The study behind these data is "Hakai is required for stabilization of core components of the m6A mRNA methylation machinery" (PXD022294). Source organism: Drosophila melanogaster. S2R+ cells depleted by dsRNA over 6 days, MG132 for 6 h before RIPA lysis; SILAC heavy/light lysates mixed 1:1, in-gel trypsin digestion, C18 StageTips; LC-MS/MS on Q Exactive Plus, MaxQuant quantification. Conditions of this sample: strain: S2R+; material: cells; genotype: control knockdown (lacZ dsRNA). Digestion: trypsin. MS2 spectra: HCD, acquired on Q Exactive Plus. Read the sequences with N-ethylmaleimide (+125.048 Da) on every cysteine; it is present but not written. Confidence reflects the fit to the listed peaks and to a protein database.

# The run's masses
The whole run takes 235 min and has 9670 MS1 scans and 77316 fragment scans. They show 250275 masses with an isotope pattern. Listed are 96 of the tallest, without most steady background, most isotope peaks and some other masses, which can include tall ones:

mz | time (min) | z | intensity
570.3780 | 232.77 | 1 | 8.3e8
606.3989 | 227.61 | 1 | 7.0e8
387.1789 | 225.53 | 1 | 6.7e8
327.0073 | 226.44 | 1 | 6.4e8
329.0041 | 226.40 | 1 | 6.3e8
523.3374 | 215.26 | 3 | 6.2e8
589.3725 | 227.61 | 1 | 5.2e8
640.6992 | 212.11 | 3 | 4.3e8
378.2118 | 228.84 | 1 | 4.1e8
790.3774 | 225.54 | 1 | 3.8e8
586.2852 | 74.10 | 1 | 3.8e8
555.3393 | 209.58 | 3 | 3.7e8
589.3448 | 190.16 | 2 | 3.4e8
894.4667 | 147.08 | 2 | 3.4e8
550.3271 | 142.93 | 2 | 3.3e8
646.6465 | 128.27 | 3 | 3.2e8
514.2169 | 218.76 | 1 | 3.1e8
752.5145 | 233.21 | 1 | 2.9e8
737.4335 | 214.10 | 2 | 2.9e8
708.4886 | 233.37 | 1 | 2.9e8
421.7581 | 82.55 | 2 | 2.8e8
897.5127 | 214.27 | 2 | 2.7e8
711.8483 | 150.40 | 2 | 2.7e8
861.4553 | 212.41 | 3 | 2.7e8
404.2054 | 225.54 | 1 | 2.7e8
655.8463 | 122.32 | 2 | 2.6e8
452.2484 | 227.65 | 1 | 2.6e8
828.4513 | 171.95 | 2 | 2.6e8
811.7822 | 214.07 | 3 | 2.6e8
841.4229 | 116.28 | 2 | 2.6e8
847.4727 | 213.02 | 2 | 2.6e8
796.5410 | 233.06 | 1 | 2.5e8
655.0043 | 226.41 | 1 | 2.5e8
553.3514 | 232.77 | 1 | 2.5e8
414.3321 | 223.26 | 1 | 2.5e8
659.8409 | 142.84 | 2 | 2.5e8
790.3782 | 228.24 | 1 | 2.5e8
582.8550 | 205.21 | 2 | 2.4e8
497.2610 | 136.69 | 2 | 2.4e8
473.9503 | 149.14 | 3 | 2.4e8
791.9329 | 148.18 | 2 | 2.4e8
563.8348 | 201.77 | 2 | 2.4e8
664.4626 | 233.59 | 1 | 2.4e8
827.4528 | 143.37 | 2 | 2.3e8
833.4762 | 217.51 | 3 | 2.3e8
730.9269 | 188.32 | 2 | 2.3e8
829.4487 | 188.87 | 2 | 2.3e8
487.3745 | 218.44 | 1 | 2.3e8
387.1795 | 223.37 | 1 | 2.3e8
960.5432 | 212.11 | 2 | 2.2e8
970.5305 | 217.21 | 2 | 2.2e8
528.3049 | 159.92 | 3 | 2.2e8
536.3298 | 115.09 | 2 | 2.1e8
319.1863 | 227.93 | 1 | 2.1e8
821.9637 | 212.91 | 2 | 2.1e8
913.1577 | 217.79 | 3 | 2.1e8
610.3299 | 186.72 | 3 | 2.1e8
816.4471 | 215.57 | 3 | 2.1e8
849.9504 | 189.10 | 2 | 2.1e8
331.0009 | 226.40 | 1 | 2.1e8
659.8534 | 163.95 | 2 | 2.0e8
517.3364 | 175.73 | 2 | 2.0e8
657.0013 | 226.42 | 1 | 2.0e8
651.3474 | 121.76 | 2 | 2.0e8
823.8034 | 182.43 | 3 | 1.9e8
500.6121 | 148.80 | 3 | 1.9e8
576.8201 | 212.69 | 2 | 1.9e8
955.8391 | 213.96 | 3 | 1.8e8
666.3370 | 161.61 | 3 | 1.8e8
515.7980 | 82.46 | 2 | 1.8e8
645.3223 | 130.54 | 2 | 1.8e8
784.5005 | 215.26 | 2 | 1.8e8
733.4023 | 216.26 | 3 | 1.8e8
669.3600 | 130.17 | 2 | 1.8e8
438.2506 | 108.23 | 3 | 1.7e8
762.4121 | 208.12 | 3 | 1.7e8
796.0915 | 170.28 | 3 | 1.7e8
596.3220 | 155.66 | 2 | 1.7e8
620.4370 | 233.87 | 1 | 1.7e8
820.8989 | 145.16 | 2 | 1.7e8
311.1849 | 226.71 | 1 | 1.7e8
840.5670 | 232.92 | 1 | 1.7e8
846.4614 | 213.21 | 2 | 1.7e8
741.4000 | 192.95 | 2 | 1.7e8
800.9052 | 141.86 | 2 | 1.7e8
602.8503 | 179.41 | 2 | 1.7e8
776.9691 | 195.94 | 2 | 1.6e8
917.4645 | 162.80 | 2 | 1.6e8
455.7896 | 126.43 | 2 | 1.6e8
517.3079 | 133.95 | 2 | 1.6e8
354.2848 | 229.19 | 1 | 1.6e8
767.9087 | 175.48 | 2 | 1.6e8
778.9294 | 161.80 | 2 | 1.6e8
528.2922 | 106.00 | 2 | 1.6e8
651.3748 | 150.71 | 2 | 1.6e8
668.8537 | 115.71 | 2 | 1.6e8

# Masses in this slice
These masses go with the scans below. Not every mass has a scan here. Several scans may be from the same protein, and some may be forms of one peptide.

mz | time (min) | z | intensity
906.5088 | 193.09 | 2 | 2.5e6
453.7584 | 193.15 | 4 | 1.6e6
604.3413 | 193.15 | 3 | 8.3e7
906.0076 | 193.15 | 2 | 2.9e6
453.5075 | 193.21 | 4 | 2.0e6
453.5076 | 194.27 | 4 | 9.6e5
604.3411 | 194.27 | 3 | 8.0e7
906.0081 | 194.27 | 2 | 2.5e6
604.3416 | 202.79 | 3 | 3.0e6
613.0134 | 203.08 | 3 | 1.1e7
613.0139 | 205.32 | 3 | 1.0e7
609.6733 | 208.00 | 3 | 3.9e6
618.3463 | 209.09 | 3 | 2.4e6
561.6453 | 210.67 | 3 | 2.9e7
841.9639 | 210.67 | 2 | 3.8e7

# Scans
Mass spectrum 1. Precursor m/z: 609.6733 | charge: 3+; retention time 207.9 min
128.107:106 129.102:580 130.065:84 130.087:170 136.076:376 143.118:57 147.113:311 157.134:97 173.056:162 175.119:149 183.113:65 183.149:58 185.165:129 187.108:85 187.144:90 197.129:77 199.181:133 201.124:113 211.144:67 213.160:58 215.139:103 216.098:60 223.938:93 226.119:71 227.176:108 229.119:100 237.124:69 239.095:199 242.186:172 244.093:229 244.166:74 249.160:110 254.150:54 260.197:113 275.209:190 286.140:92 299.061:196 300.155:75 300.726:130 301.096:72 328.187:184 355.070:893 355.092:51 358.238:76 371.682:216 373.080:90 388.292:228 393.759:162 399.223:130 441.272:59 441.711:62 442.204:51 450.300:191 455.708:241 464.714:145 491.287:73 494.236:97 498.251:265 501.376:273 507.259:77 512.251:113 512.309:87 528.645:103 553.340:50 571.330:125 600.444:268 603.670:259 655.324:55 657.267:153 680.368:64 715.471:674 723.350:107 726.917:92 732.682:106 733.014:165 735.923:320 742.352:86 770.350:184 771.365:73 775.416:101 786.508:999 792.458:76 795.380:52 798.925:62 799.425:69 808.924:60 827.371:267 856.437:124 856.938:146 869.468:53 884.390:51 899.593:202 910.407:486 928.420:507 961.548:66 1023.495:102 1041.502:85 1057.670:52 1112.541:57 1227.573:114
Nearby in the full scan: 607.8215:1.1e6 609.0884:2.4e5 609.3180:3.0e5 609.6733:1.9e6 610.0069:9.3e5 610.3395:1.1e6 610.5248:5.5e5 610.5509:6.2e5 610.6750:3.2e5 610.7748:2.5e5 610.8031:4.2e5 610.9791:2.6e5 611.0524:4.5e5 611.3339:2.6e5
Fragment assignments:
- y1 +K, 147.11
- y2 +K, 275.21
- y3 +L, 388.29
- y4 +L, 501.38
- y5 +V, 600.44
- y5 2+, 300.73
- y6 +D, 715.47
- y6 2+, 358.24
- y7 +A, 786.51
- y7 2+, 393.76
- y8 +L, 899.59
- y8 2+, 450.30
- y10 +GT, 1057.67
- y13 2+ +HM(+31.99)I, 735.92
- y14 2+ +L, 792.46
- y14 3+, 528.65
- y16 3+ +GA, 571.33
- b2 +DG, 173.06
- b3 +A, 244.09
- b5 +LH, 494.24
- b6 +M(+31.99), 657.27
- b7 +I, 770.35
- b8 +G, 827.37
- b9 +T, 928.42
- b9 2+, 464.71
- b10 +L, 1041.50
- b11 +A, 1112.54
- b12 +D, 1227.57
- y1-H2O, 129.10
- y1-NH3, 130.09
- y13-H2O 2+, 726.92
- b9-H2O, 910.41
- b9-H2O 2+, 455.71
- b10-H2O, 1023.50
- b10-H2O 2+, 512.25
- a3, 216.10
- a7, 742.35
- precursor-H2O 3+, 603.67
- internal VL-CO, 185.17
- internal TL-CO, 187.14
- internal TL-H2O, 197.13
- internal LL-CO, 199.18
- internal VL, 213.16
- internal TL, 215.14
- internal LL, 227.18
- internal LK, 242.19
- internal ADV, 286.14
- internal LAD, 300.16
- internal HM(+31.99), 301.10
- internal DVL, 328.19
- internal LADV, 399.22
- internal DVLL, 441.27
Interpretation: DGALHM(+31.99)IGTLADVLLKK
Conf.: 90%

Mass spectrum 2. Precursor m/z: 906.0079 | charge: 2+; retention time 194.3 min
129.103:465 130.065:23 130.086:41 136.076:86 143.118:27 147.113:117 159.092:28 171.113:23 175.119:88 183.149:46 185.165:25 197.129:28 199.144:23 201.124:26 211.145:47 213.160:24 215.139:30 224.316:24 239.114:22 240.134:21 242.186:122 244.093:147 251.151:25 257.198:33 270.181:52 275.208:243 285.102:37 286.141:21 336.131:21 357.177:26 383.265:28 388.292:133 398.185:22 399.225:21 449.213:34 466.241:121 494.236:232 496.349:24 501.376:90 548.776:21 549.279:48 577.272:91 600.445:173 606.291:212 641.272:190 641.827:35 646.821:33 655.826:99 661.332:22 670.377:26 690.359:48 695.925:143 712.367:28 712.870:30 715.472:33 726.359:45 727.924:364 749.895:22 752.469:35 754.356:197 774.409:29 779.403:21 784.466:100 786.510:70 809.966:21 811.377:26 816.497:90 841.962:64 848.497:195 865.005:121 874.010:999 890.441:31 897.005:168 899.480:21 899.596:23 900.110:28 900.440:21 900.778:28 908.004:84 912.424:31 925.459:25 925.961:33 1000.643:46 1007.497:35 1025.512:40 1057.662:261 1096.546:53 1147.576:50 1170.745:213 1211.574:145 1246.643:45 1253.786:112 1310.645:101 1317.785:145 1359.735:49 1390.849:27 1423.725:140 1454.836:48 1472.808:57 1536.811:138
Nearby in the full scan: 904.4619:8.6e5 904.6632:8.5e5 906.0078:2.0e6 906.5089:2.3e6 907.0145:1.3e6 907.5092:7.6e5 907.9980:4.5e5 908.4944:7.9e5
Relative to scan 1, this peptide measures about 16.00 Da lighter. The peaks in common include scan 1's y2, y3, y4, y5, y6, y7, y8 and y10. Shifted by that mass: that scan's b6 to 641.27, b7 to 754.36, b8 to 811.38, b9 to 912.42, b10 to 1025.51.
Fragment assignments:
- y1 +K, 147.11
- y2 +K, 275.21
- y3 +L, 388.29
- y4 +L, 501.38
- y5 +V, 600.45
- y6 +D, 715.47
- y7 +A, 786.51
- y8 +L, 899.60
- y9 +T, 1000.64
- y10 +G, 1057.66
- y11 +I, 1170.75
- y12 +M(+15.99), 1317.79
- y13 +H, 1454.84
- y13 2+, 727.92
- y14 2+ +L, 784.47
- y16 2+ +GA, 848.50
- b3 +DGA, 244.09
- b4 +L, 357.18
- b5 +H, 494.24
- b6 +M(+15.99), 641.27
- b7 +I, 754.36
- b8 +G, 811.38
- b9 +T, 912.42
- b10 +L, 1025.51
- b11 +A, 1096.55
- b11 2+, 548.78
- b12 +D, 1211.57
- b12 2+, 606.29
- b13 +V, 1310.65
- b13 2+, 655.83
- b14 +L, 1423.73
- b14 2+, 712.37
- b15 +L, 1536.81
- y1-H2O, 129.10
- y1-NH3, 130.09
- y2-H2O, 257.20
- y12-CH4SO, 1253.79
- y13-CH4SO, 1390.85
- y13-CH4SO 2+, 695.93
- y14-CH4SO 2+, 752.47
- y16-CH4SO 2+, 816.50
- b6-CH4SO, 577.27
- b7-CH4SO, 690.36
- b10-H2O, 1007.50
- b12-CH4SO, 1147.58
- b13-CH4SO, 1246.64
- b13-H2O 2+, 646.82
- b14-CH4SO, 1359.74
- b15-CH4SO, 1472.81
- a5, 466.24
- a7, 726.36
- precursor-CH4SO 2+, 874.01
- precursor-H2O 2+, 897.01
- internal IG-CO, 143.12
- internal IG, 171.11
- internal VL-CO, 185.17
- internal TL-H2O, 197.13
- internal VL, 213.16
- internal TL, 215.14
- internal LK, 242.19
- internal LH, 251.15
- internal HM(+15.99), 285.10
- internal ADV, 286.14
- internal LHM(+15.99), 398.19
- internal LADV, 399.23
- b14 2+ M+1, 712.87
Interpretation: DGALHM(+15.99)IGTLADVLLKK
Conf.: 99%

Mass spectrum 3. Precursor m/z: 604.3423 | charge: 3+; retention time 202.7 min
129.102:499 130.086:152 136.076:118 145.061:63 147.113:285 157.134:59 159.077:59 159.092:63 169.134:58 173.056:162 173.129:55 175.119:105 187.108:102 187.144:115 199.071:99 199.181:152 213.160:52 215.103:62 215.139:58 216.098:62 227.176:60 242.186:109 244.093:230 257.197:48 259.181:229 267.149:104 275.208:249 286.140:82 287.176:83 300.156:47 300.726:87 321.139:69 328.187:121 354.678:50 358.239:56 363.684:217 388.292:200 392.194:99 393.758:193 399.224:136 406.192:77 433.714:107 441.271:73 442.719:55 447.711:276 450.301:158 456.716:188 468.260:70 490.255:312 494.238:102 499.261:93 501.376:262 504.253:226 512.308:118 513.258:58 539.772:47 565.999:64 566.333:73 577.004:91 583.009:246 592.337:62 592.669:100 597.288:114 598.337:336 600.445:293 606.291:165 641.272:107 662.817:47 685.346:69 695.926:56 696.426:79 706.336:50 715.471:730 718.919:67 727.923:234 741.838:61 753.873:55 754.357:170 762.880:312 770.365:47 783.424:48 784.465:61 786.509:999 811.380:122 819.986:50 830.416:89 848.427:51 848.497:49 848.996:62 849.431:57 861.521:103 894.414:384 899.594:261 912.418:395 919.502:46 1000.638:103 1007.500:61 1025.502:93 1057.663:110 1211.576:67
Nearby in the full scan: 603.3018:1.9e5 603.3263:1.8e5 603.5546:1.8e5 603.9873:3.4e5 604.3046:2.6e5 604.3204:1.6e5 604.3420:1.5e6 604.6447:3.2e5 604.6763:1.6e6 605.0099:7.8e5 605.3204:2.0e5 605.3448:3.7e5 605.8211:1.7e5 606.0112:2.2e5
The same neutral mass as scan 2, in a different charge state, but 8 min later. The peaks in common include scan 2's y6, y7, y8, y9, y10, y13 2+, y14 2+ and y16 2+.
Fragment assignments:
- y1 +K, 147.11
- y2 +K, 275.21
- y3 +L, 388.29
- y4 +L, 501.38
- y5 +V, 600.45
- y5 2+, 300.73
- y6 +D, 715.47
- y6 2+, 358.24
- y7 +A, 786.51
- y7 2+, 393.76
- y8 +L, 899.59
- y8 2+, 450.30
- y9 +T, 1000.64
- y10 +G, 1057.66
- y13 2+ +HM(+15.99)I, 727.92
- y14 2+ +L, 784.47
- y15 2+ +A, 819.99
- y16 2+ +G, 848.50
- y16 3+, 566.00
- b2 +DG, 173.06
- b3 +A, 244.09
- b5 +LH, 494.24
- b6 +M(+15.99), 641.27
- b6 2+, 321.14
- b7 +I, 754.36
- b8 +G, 811.38
- b8 2+, 406.19
- b9 +T, 912.42
- b9 2+, 456.72
- b10 +L, 1025.50
- b10 2+, 513.26
- b12 +AD, 1211.58
- b12 2+, 606.29
- y1-H2O, 129.10
- y1-NH3, 130.09
- y2-H2O, 257.20
- y13-CH4SO 2+, 695.93
- y13-H2O 2+, 718.92
- b9-CH4SO, 848.43
- b9-H2O, 894.41
- b9-H2O 2+, 447.71
- b10-H2O, 1007.50
- b10-H2O 2+, 504.25
- b11-H2O 2+, 539.77
- b12-H2O 2+, 597.29
- a2, 145.06
- a3, 216.10
- precursor-CH4SO 3+, 583.01
- precursor-H2O 3+, 598.34
- internal GT, 159.08
- internal DV-CO, 187.11
- internal TL-CO, 187.14
- internal LL-CO, 199.18
- internal VL, 213.16
- internal DV, 215.10
- internal TL, 215.14
- internal LL, 227.18
- internal LK, 242.19
- internal ADV, 286.14
- internal LAD, 300.16
- internal DVL, 328.19
- internal LADV, 399.22
- internal DVLL, 441.27
- y16 3+ M+1, 566.33
- y13-CH4SO 2+ M+1, 696.43
- y16 2+ M+1, 849.00
Interpretation: DGALHM(+15.99)IGTLADVLLKK
Conf.: 99%

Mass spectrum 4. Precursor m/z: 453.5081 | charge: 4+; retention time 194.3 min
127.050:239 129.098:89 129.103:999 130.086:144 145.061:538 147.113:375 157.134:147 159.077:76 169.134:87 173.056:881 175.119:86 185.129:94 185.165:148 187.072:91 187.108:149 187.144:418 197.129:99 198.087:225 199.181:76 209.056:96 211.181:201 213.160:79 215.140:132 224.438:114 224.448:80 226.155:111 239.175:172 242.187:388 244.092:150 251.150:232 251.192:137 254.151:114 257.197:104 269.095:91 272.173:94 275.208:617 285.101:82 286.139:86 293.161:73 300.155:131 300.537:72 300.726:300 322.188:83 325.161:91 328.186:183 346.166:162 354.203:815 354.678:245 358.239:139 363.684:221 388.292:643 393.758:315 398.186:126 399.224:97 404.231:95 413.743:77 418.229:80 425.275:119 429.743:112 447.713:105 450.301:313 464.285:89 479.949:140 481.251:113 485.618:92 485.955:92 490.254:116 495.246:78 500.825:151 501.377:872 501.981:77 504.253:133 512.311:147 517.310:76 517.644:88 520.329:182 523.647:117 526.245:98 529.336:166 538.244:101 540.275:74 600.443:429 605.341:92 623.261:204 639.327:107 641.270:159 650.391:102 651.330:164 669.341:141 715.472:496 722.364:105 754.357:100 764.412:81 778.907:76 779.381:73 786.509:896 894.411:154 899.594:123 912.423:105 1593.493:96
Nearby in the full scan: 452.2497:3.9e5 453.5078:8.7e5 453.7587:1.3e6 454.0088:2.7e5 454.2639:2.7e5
Same neutral mass as scan 3, in a different charge state, but 8 min earlier. Recurring here: that scan's y5, y5 2+, y6, y6 2+, y7, y7 2+, y8 and y8 2+.
Fragment assignments:
- y1 +K, 147.11
- y2 +K, 275.21
- y3 +L, 388.29
- y4 +L, 501.38
- y4 2+, 251.19
- y5 +V, 600.44
- y5 2+, 300.73
- y6 +D, 715.47
- y6 2+, 358.24
- y7 +A, 786.51
- y7 2+, 393.76
- y8 +L, 899.59
- y8 2+, 450.30
- y8 3+, 300.54
- y9 2+ +T, 500.83
- y10 2+ +G, 529.34
- y13 3+ +HM(+15.99)I, 485.62
- b2 +DG, 173.06
- b3 +A, 244.09
- b6 +LHM(+15.99), 641.27
- b7 +I, 754.36
- b9 +GT, 912.42
- y1-H2O, 129.10
- y1-NH3, 130.09
- y2-H2O, 257.20
- y10-H2O 2+, 520.33
- y12-H2O 2+, 650.39
- b6-H2O, 623.26
- b9-H2O, 894.41
- b9-H2O 2+, 447.71
- b10-H2O 2+, 504.25
- a2, 145.06
- internal AL-CO, 157.13
- internal GT, 159.08
- internal AL, 185.13
- internal VL-CO, 185.17
- internal AD, 187.07
- internal TL-CO, 187.14
- internal TL-H2O, 197.13
- internal VL, 213.16
- internal TL, 215.14
- internal LK, 242.19
- internal LH, 251.15
- internal HM(+15.99), 285.10
- internal ADV, 286.14
- internal LAD, 300.16
- internal ALH, 322.19
- internal DVL, 328.19
- internal LHM(+15.99), 398.19
- internal LADV, 399.22
- y13 3+ M+1, 485.96
Interpretation: DGALHM(+15.99)IGTLADVLLKK
Conf.: 99%

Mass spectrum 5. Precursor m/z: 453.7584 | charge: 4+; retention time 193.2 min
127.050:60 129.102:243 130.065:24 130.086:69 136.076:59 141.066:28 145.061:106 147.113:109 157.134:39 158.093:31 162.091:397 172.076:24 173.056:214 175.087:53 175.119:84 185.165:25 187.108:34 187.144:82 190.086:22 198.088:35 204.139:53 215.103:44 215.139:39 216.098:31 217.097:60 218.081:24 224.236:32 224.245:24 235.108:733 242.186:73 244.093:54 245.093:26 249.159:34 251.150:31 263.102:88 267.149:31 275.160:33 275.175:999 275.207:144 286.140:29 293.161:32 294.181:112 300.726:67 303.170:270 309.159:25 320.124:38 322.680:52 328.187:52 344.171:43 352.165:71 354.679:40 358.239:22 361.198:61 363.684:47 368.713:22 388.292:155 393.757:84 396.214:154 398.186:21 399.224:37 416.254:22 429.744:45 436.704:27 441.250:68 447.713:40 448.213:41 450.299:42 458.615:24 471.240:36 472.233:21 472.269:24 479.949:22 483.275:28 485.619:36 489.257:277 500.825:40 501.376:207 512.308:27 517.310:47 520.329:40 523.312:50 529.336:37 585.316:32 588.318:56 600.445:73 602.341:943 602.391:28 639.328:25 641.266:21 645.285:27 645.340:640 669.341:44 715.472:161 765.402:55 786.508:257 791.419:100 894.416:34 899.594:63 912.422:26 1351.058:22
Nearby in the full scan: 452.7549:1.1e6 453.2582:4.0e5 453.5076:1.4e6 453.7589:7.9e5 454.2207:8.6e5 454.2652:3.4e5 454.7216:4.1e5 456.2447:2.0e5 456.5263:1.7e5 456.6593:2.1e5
Fragment assignments:
- y1 +K, 147.11
- y2 +K, 275.21
- y3 +L, 388.29
- y4 +L, 501.38
- y5 +V, 600.45
- y5 2+, 300.73
- y6 +D, 715.47
- y6 2+, 358.24
- y7 +A, 786.51
- y7 2+, 393.76
- y8 +L, 899.59
- y8 2+, 450.30
- y9 2+ +T, 500.83
- y10 2+ +G, 529.34
- y13 3+ +HM(+15.99)I, 485.62
- y14 3+ +L, 523.31
- b2 +DG, 173.06
- b3 +A, 244.09
- b6 +LHM(+15.99), 641.27
- b9 +IGT, 912.42
- y1-H2O, 129.10
- y1-NH3, 130.09
- y10-H2O 2+, 520.33
- b9-H2O, 894.42
- b9-H2O 2+, 447.71
- a2, 145.06
- a3, 216.10
- internal ADV, 286.14
- internal DVL, 328.19
- internal LHM(+15.99), 398.19
- internal LADV, 399.22
- b9-H2O 2+ M+1, 448.21
Interpretation: DGALHM(+15.99)IGTLADVLLKK as its M+1 isotope
Conf.: 98%

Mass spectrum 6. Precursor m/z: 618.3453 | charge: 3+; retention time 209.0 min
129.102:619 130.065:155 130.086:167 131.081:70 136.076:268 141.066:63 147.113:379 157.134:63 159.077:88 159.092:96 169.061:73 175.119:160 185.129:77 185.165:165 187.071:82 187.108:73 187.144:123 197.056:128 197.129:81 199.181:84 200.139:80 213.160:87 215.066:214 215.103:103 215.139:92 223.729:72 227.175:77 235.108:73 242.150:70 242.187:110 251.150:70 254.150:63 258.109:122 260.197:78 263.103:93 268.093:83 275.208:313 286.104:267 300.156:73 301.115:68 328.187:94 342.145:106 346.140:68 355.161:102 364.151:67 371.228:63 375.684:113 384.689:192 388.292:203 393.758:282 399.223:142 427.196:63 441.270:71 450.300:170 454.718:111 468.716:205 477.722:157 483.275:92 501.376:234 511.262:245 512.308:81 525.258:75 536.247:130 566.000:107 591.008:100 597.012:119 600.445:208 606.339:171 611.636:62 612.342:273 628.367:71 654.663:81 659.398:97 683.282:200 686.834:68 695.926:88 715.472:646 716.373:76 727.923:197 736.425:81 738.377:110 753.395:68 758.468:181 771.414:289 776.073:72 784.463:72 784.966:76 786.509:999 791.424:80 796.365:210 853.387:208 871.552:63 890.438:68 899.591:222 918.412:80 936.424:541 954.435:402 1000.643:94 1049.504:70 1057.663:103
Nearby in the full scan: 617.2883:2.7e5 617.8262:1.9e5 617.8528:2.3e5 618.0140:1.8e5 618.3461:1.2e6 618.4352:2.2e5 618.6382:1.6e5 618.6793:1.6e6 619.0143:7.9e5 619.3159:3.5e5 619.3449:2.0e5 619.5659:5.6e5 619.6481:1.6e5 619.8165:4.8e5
Against scan 3, this peptide measures about 42.01 Da heavier. The peaks in common include that scan's y7 2+, y8, y8 2+, y9, y10, y13 2+, y14 2+ and y16 3+. Shifted by that mass, divided by the ion's charge: scan 3's b2 to 215.07, b3 to 286.10, b5 to 536.25, b6 to 683.28, b6 2+ to 342.15.
Fragment assignments:
- y1 +K, 147.11
- y2 +K, 275.21
- y3 +L, 388.29
- y4 +L, 501.38
- y5 +V, 600.45
- y6 +D, 715.47
- y7 +A, 786.51
- y7 2+, 393.76
- y8 +L, 899.59
- y8 2+, 450.30
- y9 +T, 1000.64
- y10 +G, 1057.66
- y12 2+ +M(+15.99)I, 659.40
- y13 2+ +H, 727.92
- y14 2+ +L, 784.46
- y16 3+ +GA, 566.00
- b2 +(+42.01)-DG, 215.07
- b3 +A, 286.10
- b5 +LH, 536.25
- b6 +M(+15.99), 683.28
- b6 2+, 342.15
- b7 +I, 796.37
- b8 +G, 853.39
- b8 2+, 427.20
- b9 +T, 954.44
- b9 2+, 477.72
- y1-H2O, 129.10
- y1-NH3, 130.09
- y13-CH4SO 2+, 695.93
- b2-H2O, 197.06
- b3-H2O, 268.09
- b9-CH4SO, 890.44
- b9-H2O, 936.42
- b9-H2O 2+, 468.72
- b10-H2O, 1049.50
- b10-H2O 2+, 525.26
- a2, 187.07
- a3, 258.11
- precursor-CH4SO 3+, 597.01
- precursor-H2O 3+, 612.34
- internal GT-CO, 131.08
- internal GT-H2O, 141.07
- internal AL-CO, 157.13
- internal GT, 159.08
- internal AL, 185.13
- internal VL-CO, 185.17
- internal DV-CO, 187.11
- internal TL-CO, 187.14
- internal TL-H2O, 197.13
- internal LL-CO, 199.18
- internal VL, 213.16
- internal DV, 215.10
- internal TL, 215.14
- internal LL, 227.18
- internal GAL, 242.15
- internal LK, 242.19
- internal LH, 251.15
- internal LAD, 300.16
- internal DVL, 328.19
- internal LADV, 399.22
- internal DVLL, 441.27
- y14 2+ M+1, 784.97
Interpretation: (+42.01)-DGALHM(+15.99)IGTLADVLLKK
Conf.: 80%

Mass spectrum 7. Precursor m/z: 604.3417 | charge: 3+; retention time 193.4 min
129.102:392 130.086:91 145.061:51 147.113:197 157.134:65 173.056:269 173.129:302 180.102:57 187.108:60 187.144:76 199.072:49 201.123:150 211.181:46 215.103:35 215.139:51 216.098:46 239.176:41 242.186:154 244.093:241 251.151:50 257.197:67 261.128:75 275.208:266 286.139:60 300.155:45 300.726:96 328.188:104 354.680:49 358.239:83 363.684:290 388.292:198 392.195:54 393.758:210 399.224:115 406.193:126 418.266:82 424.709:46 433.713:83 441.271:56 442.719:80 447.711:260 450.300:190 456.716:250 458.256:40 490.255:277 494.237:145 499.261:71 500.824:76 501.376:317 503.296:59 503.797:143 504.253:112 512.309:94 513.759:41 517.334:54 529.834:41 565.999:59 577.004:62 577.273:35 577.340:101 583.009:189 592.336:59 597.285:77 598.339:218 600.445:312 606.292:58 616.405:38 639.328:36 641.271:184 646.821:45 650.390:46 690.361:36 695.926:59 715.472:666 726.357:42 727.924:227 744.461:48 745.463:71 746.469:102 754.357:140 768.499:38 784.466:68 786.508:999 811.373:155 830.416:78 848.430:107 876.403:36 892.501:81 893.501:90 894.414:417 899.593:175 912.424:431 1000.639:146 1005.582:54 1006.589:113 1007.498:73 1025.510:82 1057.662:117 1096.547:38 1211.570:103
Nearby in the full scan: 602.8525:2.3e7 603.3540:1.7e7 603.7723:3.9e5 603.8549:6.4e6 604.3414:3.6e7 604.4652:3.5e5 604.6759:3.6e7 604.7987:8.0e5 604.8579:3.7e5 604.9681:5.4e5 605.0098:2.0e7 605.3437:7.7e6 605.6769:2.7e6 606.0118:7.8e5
The same neutral mass as scan 4, in a different charge state. The peaks in common include that scan's y5 2+, y6, y6 2+, y7, y7 2+, y8, y8 2+ and y9 2+.
Fragment assignments:
- y1 +K, 147.11
- y2 +K, 275.21
- y3 +L, 388.29
- y4 +L, 501.38
- y5 +V, 600.45
- y5 2+, 300.73
- y6 +D, 715.47
- y6 2+, 358.24
- y7 +A, 786.51
- y7 2+, 393.76
- y8 +L, 899.59
- y8 2+, 450.30
- y9 +T, 1000.64
- y9 2+, 500.82
- y10 +G, 1057.66
- y13 2+ +HM(+15.99)I, 727.92
- y14 2+ +L, 784.47
- y16 3+ +GA, 566.00
- b2 +DG, 173.06
- b3 +A, 244.09
- b5 +LH, 494.24
- b6 +M(+15.99), 641.27
- b7 +I, 754.36
- b8 +G, 811.37
- b8 2+, 406.19
- b9 +T, 912.42
- b9 2+, 456.72
- b10 +L, 1025.51
- b11 +A, 1096.55
- b12 +D, 1211.57
- b12 2+, 606.29
- y1-H2O, 129.10
- y1-NH3, 130.09
- y2-H2O, 257.20
- y7-H2O, 768.50
- y12-H2O 2+, 650.39
- y13-CH4SO 2+, 695.93
- b6-CH4SO, 577.27
- b7-CH4SO, 690.36
- b9-CH4SO, 848.43
- b9-H2O, 894.41
- b9-H2O 2+, 447.71
- b10-H2O, 1007.50
- b10-H2O 2+, 504.25
- b12-H2O 2+, 597.29
- b13-H2O 2+, 646.82
- a2, 145.06
- a3, 216.10
- a7, 726.36
- precursor-CH4SO 3+, 583.01
- precursor-H2O 3+, 598.34
- internal DV-CO, 187.11
- internal TL-CO, 187.14
- internal DV, 215.10
- internal TL, 215.14
- internal LK, 242.19
- internal LH, 251.15
- internal M(+15.99)I, 261.13
- internal ADV, 286.14
- internal LAD, 300.16
- internal DVL, 328.19
- internal LADV, 399.22
- internal DVLL, 441.27
Interpretation: DGALHM(+15.99)IGTLADVLLKK
Conf.: 99%
Further peaks fit a co-eluting peptide: SIIM(+15.99)QVVSALK/2 at m/z 602.85, with b2 201.12, y4 418.27, y5 517.33, y6 616.41, y7 744.46

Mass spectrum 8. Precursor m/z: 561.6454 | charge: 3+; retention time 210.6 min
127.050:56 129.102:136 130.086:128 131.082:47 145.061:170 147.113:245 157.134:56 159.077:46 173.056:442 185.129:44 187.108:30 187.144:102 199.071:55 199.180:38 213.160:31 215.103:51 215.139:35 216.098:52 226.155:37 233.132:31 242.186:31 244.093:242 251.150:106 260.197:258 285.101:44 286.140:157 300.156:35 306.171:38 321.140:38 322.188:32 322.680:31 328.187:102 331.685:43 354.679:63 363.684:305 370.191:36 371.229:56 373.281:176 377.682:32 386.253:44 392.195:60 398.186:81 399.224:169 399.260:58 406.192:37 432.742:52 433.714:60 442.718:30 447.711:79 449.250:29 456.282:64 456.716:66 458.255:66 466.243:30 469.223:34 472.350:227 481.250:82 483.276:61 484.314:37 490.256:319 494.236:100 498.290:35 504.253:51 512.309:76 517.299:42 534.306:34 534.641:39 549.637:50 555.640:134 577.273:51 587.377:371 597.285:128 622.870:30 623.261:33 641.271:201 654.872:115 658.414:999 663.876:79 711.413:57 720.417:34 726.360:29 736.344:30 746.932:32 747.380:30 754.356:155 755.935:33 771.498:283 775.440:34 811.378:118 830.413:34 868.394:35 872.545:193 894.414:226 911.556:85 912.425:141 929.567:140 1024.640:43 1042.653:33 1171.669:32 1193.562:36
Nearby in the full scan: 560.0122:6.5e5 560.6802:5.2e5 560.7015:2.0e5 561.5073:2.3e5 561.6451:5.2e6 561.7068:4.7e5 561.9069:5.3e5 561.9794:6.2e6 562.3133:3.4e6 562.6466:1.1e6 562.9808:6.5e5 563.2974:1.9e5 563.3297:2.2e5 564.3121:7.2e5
Against scan 2, the neutral mass is about 128.09 Da lighter. Recurring here: scan 2's b3, b5, b6, b7, b8, b9 and y1. Moved by the same mass: that scan's y4 to 373.28 (y3 here), y5 to 472.35 (y4 here), y6 to 587.38 (y5 here), y7 to 658.41 (y6 here), y8 to 771.50 (y7 here).
Fragment assignments:
- y1 +K, 147.11
- y2 +L, 260.20
- y3 +L, 373.28
- y3 2+, 187.14
- y4 +V, 472.35
- y5 +D, 587.38
- y6 +A, 658.41
- y7 +L, 771.50
- y7 2+, 386.25
- y8 +T, 872.55
- y9 +G, 929.57
- y10 +I, 1042.65
- y12 2+ +HM(+15.99), 663.88
- y13 2+ +L, 720.42
- y14 2+ +A, 755.94
- b2 +DG, 173.06
- b3 +A, 244.09
- b5 +LH, 494.24
- b6 +M(+15.99), 641.27
- b6 2+, 321.14
- b7 +I, 754.36
- b7 2+, 377.68
- b8 +G, 811.38
- b8 2+, 406.19
- b9 +T, 912.43
- b9 2+, 456.72
- y1-H2O, 129.10
- y1-NH3, 130.09
- y2-H2O, 242.19
- y9-H2O, 911.56
- y9-H2O 2+, 456.28
- y10-H2O, 1024.64
- y11-H2O, 1171.67
- y12-H2O 2+, 654.87
- y13-H2O 2+, 711.41
- y14-H2O 2+, 746.93
- y15-H2O 2+, 775.44
- b6-CH4SO, 577.27
- b6-H2O, 623.26
- b7-H2O, 736.34
- b8-CH4SO, 747.38
- b9-H2O, 894.41
- b9-H2O 2+, 447.71
- b10-H2O 2+, 504.25
- b12-H2O, 1193.56
- b12-H2O 2+, 597.29
- a2, 145.06
- a3, 216.10
- a5, 466.24
- a7, 726.36
- precursor-H2O 3+, 555.64
- internal GT-CO, 131.08
- internal AL-CO, 157.13
- internal GT, 159.08
- internal AL, 185.13
- internal DV-CO, 187.11
- internal VL, 213.16
- internal DV, 215.10
- internal TL, 215.14
- internal LH, 251.15
- internal HM(+15.99), 285.10
- internal ADV, 286.14
- internal LAD, 300.16
- internal ALH, 322.19
- internal DVL, 328.19
- internal LHM(+15.99), 398.19
- internal LADV, 399.22
- internal ALHM(+15.99), 469.22
Interpretation: DGALHM(+15.99)IGTLADVLLK
Conf.: 99%

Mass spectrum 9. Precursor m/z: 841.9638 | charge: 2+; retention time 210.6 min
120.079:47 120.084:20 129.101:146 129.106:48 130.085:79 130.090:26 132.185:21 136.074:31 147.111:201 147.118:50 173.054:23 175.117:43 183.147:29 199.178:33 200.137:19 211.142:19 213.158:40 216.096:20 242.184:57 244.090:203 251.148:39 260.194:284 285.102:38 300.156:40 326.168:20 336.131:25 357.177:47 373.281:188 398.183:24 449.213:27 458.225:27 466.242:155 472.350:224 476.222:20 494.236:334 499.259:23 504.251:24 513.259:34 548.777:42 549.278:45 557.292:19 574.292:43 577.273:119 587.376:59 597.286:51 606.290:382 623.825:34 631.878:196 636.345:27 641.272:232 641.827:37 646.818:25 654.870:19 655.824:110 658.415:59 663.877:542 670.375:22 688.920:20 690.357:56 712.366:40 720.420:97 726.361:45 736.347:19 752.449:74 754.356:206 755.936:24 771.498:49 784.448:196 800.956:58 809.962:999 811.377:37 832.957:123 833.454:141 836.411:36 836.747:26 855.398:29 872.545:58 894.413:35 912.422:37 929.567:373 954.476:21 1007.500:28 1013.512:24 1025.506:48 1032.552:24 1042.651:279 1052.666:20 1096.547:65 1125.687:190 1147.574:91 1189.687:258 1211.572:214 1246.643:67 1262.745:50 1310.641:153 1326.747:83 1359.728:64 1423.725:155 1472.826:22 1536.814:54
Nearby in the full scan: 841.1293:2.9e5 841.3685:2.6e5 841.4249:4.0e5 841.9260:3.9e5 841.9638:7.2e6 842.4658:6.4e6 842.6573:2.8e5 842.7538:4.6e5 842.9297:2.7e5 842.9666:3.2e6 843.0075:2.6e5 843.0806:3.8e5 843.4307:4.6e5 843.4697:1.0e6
Same neutral mass as scan 8, at another charge and at about the same time. The peaks in common include scan 8's y6, y7, y8, y9, y10, y12 2+, y13 2+ and y14 2+.
Fragment assignments:
- y1 +K, 147.11
- y2 +L, 260.19
- y3 +L, 373.28
- y4 +V, 472.35
- y5 +D, 587.38
- y6 +A, 658.42
- y7 +L, 771.50
- y8 +T, 872.55
- y9 +G, 929.57
- y10 +I, 1042.65
- y11 +M(+15.99), 1189.69
- y12 +H, 1326.75
- y12 2+, 663.88
- y13 2+ +L, 720.42
- y14 2+ +A, 755.94
- y15 2+ +G, 784.45
- b2 +DG, 173.05
- b3 +A, 244.09
- b4 +L, 357.18
- b5 +H, 494.24
- b6 +M(+15.99), 641.27
- b7 +I, 754.36
- b8 +G, 811.38
- b9 +T, 912.42
- b10 +L, 1025.51
- b10 2+, 513.26
- b11 +A, 1096.55
- b11 2+, 548.78
- b12 +D, 1211.57
- b12 2+, 606.29
- b13 +V, 1310.64
- b13 2+, 655.82
- b14 +L, 1423.73
- b14 2+, 712.37
- b15 +L, 1536.81
- y1-H2O, 129.10
- y1-NH3, 130.09
- y11-CH4SO, 1125.69
- y12-CH4SO, 1262.75
- y12-CH4SO 2+, 631.88
- y12-H2O 2+, 654.87
- y15-CH4SO 2+, 752.45
- b5-H2O, 476.22
- b6-CH4SO, 577.27
- b7-CH4SO, 690.36
- b7-H2O, 736.35
- b9-H2O, 894.41
- b10-H2O, 1007.50
- b10-H2O 2+, 504.25
- b11-CH4SO, 1032.55
- b12-CH4SO, 1147.57
- b12-H2O 2+, 597.29
- b13-CH4SO, 1246.64
- b13-H2O 2+, 646.82
- b14-CH4SO, 1359.73
- a3, 216.10
- a5, 466.24
- a7, 726.36
- precursor-CH4SO 2+, 809.96
- precursor-H2O 2+, 832.96
- precursor-NH3 2+, 833.45
- internal VL, 213.16
- internal HM(+15.99), 285.10
- internal LAD, 300.16
- internal LHM(+15.99), 398.18
- b11 2+ M+1, 549.28
Interpretation: DGALHM(+15.99)IGTLADVLLK
Conf.: 99%

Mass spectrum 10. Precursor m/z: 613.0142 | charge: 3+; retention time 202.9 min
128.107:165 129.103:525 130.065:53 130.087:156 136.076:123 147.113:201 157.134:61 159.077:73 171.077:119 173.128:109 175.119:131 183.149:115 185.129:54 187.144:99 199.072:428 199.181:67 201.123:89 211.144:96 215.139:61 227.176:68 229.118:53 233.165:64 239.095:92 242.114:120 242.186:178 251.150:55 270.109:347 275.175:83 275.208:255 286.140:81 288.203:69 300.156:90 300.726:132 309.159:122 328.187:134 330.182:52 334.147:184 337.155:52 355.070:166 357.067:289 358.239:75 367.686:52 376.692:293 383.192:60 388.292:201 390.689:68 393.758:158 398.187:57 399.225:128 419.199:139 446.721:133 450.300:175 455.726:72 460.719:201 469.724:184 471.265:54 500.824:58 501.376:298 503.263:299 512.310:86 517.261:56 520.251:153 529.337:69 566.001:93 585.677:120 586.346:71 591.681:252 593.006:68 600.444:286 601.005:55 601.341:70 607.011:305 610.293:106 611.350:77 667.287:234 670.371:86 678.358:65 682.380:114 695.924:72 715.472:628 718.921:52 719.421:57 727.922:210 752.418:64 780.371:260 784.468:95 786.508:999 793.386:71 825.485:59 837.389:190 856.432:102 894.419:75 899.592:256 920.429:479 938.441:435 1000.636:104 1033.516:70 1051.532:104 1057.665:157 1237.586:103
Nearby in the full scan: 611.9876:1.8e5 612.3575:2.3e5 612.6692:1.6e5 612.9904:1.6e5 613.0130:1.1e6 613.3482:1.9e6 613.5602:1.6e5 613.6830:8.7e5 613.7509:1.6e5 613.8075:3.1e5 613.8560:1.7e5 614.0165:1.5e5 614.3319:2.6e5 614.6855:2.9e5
Against scan 3, this peptide measures about 26.02 Da heavier. Shared peaks include that scan's y7 2+, y8, y8 2+, y9, y10, y13 2+, y14 2+ and y16 3+. Shifted by that mass, divided by the ion's charge: that scan's b2 to 199.07, b3 to 270.11, b5 to 520.25, b6 to 667.29, b6 2+ to 334.15.
Fragment assignments:
- y1 +K, 147.11
- y2 +K, 275.21
- y3 +L, 388.29
- y4 +L, 501.38
- y5 +V, 600.44
- y5 2+, 300.73
- y6 +D, 715.47
- y6 2+, 358.24
- y7 +A, 786.51
- y7 2+, 393.76
- y8 +L, 899.59
- y8 2+, 450.30
- y9 +T, 1000.64
- y9 2+, 500.82
- y10 +G, 1057.67
- y10 2+, 529.34
- y13 2+ +HM(+15.99)I, 727.92
- y14 2+ +L, 784.47
- y16 3+ +GA, 566.00
- b2 +(+26.02)-DG, 199.07
- b3 +A, 270.11
- b4 +L, 383.19
- b5 +H, 520.25
- b6 +M(+15.99), 667.29
- b6 2+, 334.15
- b7 +I, 780.37
- b7 2+, 390.69
- b8 +G, 837.39
- b8 2+, 419.20
- b9 +T, 938.44
- b9 2+, 469.72
- b10 +L, 1051.53
- b12 +AD, 1237.59
- y1-H2O, 129.10
- y1-NH3, 130.09
- y13-CH4SO 2+, 695.92
- y13-H2O 2+, 718.92
- b9-H2O, 920.43
- b9-H2O 2+, 460.72
- b10-H2O, 1033.52
- b10-H2O 2+, 517.26
- b12-H2O 2+, 610.29
- a2, 171.08
- a3, 242.11
- precursor-CH4SO 3+, 591.68
- precursor-H2O 3+, 607.01
- internal AL-CO, 157.13
- internal GT, 159.08
- internal AL, 185.13
- internal TL-CO, 187.14
- internal LL-CO, 199.18
- internal TL, 215.14
- internal LL, 227.18
- internal LK, 242.19
- internal LH, 251.15
- internal ADV, 286.14
- internal LAD, 300.16
- internal DVL, 328.19
- internal LHM(+15.99), 398.19
- internal LADV, 399.23
- y13-H2O 2+ M+1, 719.42
Interpretation: (+26.02)-DGALHM(+15.99)IGTLADVLLKK
Conf.: 85%

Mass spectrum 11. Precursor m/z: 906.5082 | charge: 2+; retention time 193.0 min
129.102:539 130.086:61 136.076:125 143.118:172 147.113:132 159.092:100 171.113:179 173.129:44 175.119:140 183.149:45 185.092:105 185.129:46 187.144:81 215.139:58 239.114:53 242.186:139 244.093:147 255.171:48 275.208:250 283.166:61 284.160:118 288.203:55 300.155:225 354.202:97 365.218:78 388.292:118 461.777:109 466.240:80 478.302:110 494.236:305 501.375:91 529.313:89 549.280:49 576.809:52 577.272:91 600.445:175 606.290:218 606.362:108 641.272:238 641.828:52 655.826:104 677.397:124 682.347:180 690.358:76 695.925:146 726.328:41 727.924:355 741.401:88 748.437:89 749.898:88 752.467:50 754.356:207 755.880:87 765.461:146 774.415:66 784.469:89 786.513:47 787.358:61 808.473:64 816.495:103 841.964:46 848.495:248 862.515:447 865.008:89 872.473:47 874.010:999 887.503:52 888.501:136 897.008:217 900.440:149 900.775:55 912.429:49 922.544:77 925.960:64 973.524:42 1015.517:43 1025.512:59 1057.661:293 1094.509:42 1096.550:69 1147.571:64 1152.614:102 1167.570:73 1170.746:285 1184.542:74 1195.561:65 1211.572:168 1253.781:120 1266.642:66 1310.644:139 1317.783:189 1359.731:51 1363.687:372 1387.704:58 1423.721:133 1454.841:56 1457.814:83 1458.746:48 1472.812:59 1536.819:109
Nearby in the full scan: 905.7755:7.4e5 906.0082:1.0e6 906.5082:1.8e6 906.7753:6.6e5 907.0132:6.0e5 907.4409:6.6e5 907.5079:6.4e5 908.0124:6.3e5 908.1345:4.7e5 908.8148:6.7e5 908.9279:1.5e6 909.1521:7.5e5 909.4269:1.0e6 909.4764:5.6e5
Fragment assignments:
- y1 +K, 147.11
- y2 +K, 275.21
- y3 +L, 388.29
- y4 +L, 501.38
- y5 +V, 600.45
- y7 +AD, 786.51
- y10 +GTL, 1057.66
- y11 +I, 1170.75
- y12 +M(+15.99), 1317.78
- y13 +H, 1454.84
- y13 2+, 727.92
- y14 2+ +L, 784.47
- y16 2+ +GA, 848.50
- b3 +DGA, 244.09
- b5 +LH, 494.24
- b6 +M(+15.99), 641.27
- b7 +I, 754.36
- b9 +GT, 912.43
- b10 +L, 1025.51
- b11 +A, 1096.55
- b12 +D, 1211.57
- b12 2+, 606.29
- b13 +V, 1310.64
- b13 2+, 655.83
- b14 +L, 1423.72
- b15 +L, 1536.82
- y1-H2O, 129.10
- y1-NH3, 130.09
- y12-CH4SO, 1253.78
- y13-CH4SO 2+, 695.93
- y14-CH4SO 2+, 752.47
- y16-CH4SO 2+, 816.50
- b6-CH4SO, 577.27
- b7-CH4SO, 690.36
- b12-CH4SO, 1147.57
- b14-CH4SO, 1359.73
- b15-CH4SO, 1472.81
- a5, 466.24
- precursor-CH4SO 2+, 874.01
- precursor-H2O 2+, 897.01
- internal LAD, 300.16
Interpretation: DGALHM(+15.99)IGTLADVLLKK as its M+1 isotope
Conf.: 99%

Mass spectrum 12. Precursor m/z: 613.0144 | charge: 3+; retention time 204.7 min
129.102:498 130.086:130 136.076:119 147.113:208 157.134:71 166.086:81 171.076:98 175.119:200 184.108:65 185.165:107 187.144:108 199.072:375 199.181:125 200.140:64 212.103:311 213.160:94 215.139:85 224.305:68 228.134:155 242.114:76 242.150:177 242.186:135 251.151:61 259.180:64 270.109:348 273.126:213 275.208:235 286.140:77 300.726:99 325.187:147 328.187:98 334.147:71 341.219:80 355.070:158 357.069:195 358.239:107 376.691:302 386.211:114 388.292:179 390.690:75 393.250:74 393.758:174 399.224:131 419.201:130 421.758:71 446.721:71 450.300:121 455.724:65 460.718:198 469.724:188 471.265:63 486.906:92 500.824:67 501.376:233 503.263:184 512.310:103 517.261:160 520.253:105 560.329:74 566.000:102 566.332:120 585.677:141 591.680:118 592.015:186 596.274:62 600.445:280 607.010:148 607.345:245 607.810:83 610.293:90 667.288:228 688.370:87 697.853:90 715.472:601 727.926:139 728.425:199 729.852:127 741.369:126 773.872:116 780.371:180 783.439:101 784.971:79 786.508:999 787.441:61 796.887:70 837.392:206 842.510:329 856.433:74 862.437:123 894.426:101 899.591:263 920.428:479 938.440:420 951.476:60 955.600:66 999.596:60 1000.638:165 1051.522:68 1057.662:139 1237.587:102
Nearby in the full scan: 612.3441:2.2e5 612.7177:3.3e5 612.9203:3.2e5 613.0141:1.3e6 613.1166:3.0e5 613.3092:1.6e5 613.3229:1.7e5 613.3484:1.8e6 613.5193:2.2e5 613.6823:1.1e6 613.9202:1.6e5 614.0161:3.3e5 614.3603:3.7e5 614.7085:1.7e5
Same precursor as scan 10, but 2 min later. Recurring here: scan 10's y7 2+, y8, y8 2+, y9, y9 2+, y10, y13 2+ and y16 3+.
Fragment assignments:
- y1 +K, 147.11
- y2 +K, 275.21
- y3 +L, 388.29
- y4 +L, 501.38
- y5 +V, 600.45
- y5 2+, 300.73
- y6 +D, 715.47
- y6 2+, 358.24
- y7 +A, 786.51
- y7 2+, 393.76
- y8 +L, 899.59
- y8 2+, 450.30
- y9 +T, 1000.64
- y9 2+, 500.82
- y10 +G, 1057.66
- y13 2+ +HM(+15.99)I, 727.93
- y16 3+ +GAL, 566.00
- b2 +(+26.02)-DG, 199.07
- b3 +A, 270.11
- b5 +LH, 520.25
- b6 +M(+15.99), 667.29
- b6 2+, 334.15
- b7 +I, 780.37
- b7 2+, 390.69
- b8 +G, 837.39
- b8 2+, 419.20
- b9 +T, 938.44
- b9 2+, 469.72
- b10 +L, 1051.52
- b12 +AD, 1237.59
- y1-H2O, 129.10
- y1-NH3, 130.09
- b9-H2O, 920.43
- b9-H2O 2+, 460.72
- b10-H2O 2+, 517.26
- b12-H2O 2+, 610.29
- a2, 171.08
- a3, 242.11
- precursor-CH4SO 3+, 591.68
- precursor-H2O 3+, 607.01
- internal VL-CO, 185.17
- internal TL-CO, 187.14
- internal VL, 213.16
- internal TL, 215.14
- internal GAL, 242.15
- internal LK, 242.19
- internal LH, 251.15
- internal ADV, 286.14
- internal DVL, 328.19
- internal LADV, 399.22
- y16 3+ M+1, 566.33
- precursor-CH4SO 3+ M+1, 592.02
- precursor-H2O 3+ M+1, 607.35
- y13 2+ M+1, 728.43
Interpretation: (+26.02)-DGALHM(+15.99)IGTLADVLLKK
Conf.: 85%

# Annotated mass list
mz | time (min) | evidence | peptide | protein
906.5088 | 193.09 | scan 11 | DGALHM(+15.99)IGTLADVLLKK as its M+1 isotope | msk
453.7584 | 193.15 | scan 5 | DGALHM(+15.99)IGTLADVLLKK as its M+1 isotope | msk
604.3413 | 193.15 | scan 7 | DGALHM(+15.99)IGTLADVLLKK | msk
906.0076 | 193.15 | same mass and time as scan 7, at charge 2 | DGALHM(+15.99)IGTLADVLLKK | msk
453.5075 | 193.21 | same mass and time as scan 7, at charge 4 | DGALHM(+15.99)IGTLADVLLKK | msk
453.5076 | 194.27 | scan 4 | DGALHM(+15.99)IGTLADVLLKK | msk
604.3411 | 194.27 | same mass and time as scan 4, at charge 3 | DGALHM(+15.99)IGTLADVLLKK | msk
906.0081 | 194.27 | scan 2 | DGALHM(+15.99)IGTLADVLLKK | msk
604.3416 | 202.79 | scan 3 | DGALHM(+15.99)IGTLADVLLKK | msk
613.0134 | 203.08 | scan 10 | (+26.02)-DGALHM(+15.99)IGTLADVLLKK | msk
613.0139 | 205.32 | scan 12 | (+26.02)-DGALHM(+15.99)IGTLADVLLKK | msk
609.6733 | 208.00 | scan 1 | DGALHM(+31.99)IGTLADVLLKK | msk
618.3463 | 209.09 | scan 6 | (+42.01)-DGALHM(+15.99)IGTLADVLLKK (uncertain) | msk, if the peptide is right
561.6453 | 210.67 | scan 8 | DGALHM(+15.99)IGTLADVLLK | msk
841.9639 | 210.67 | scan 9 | DGALHM(+15.99)IGTLADVLLK | msk

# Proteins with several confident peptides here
- Scans 1, 2, 3, 4, 5, 7, 8, 9, 10, 11 and 12: 2 peptides of GH01576p (msk, Q86NK4). These scans cover residues 432-448 of its 1049 residues. Scan 6 may belong here too.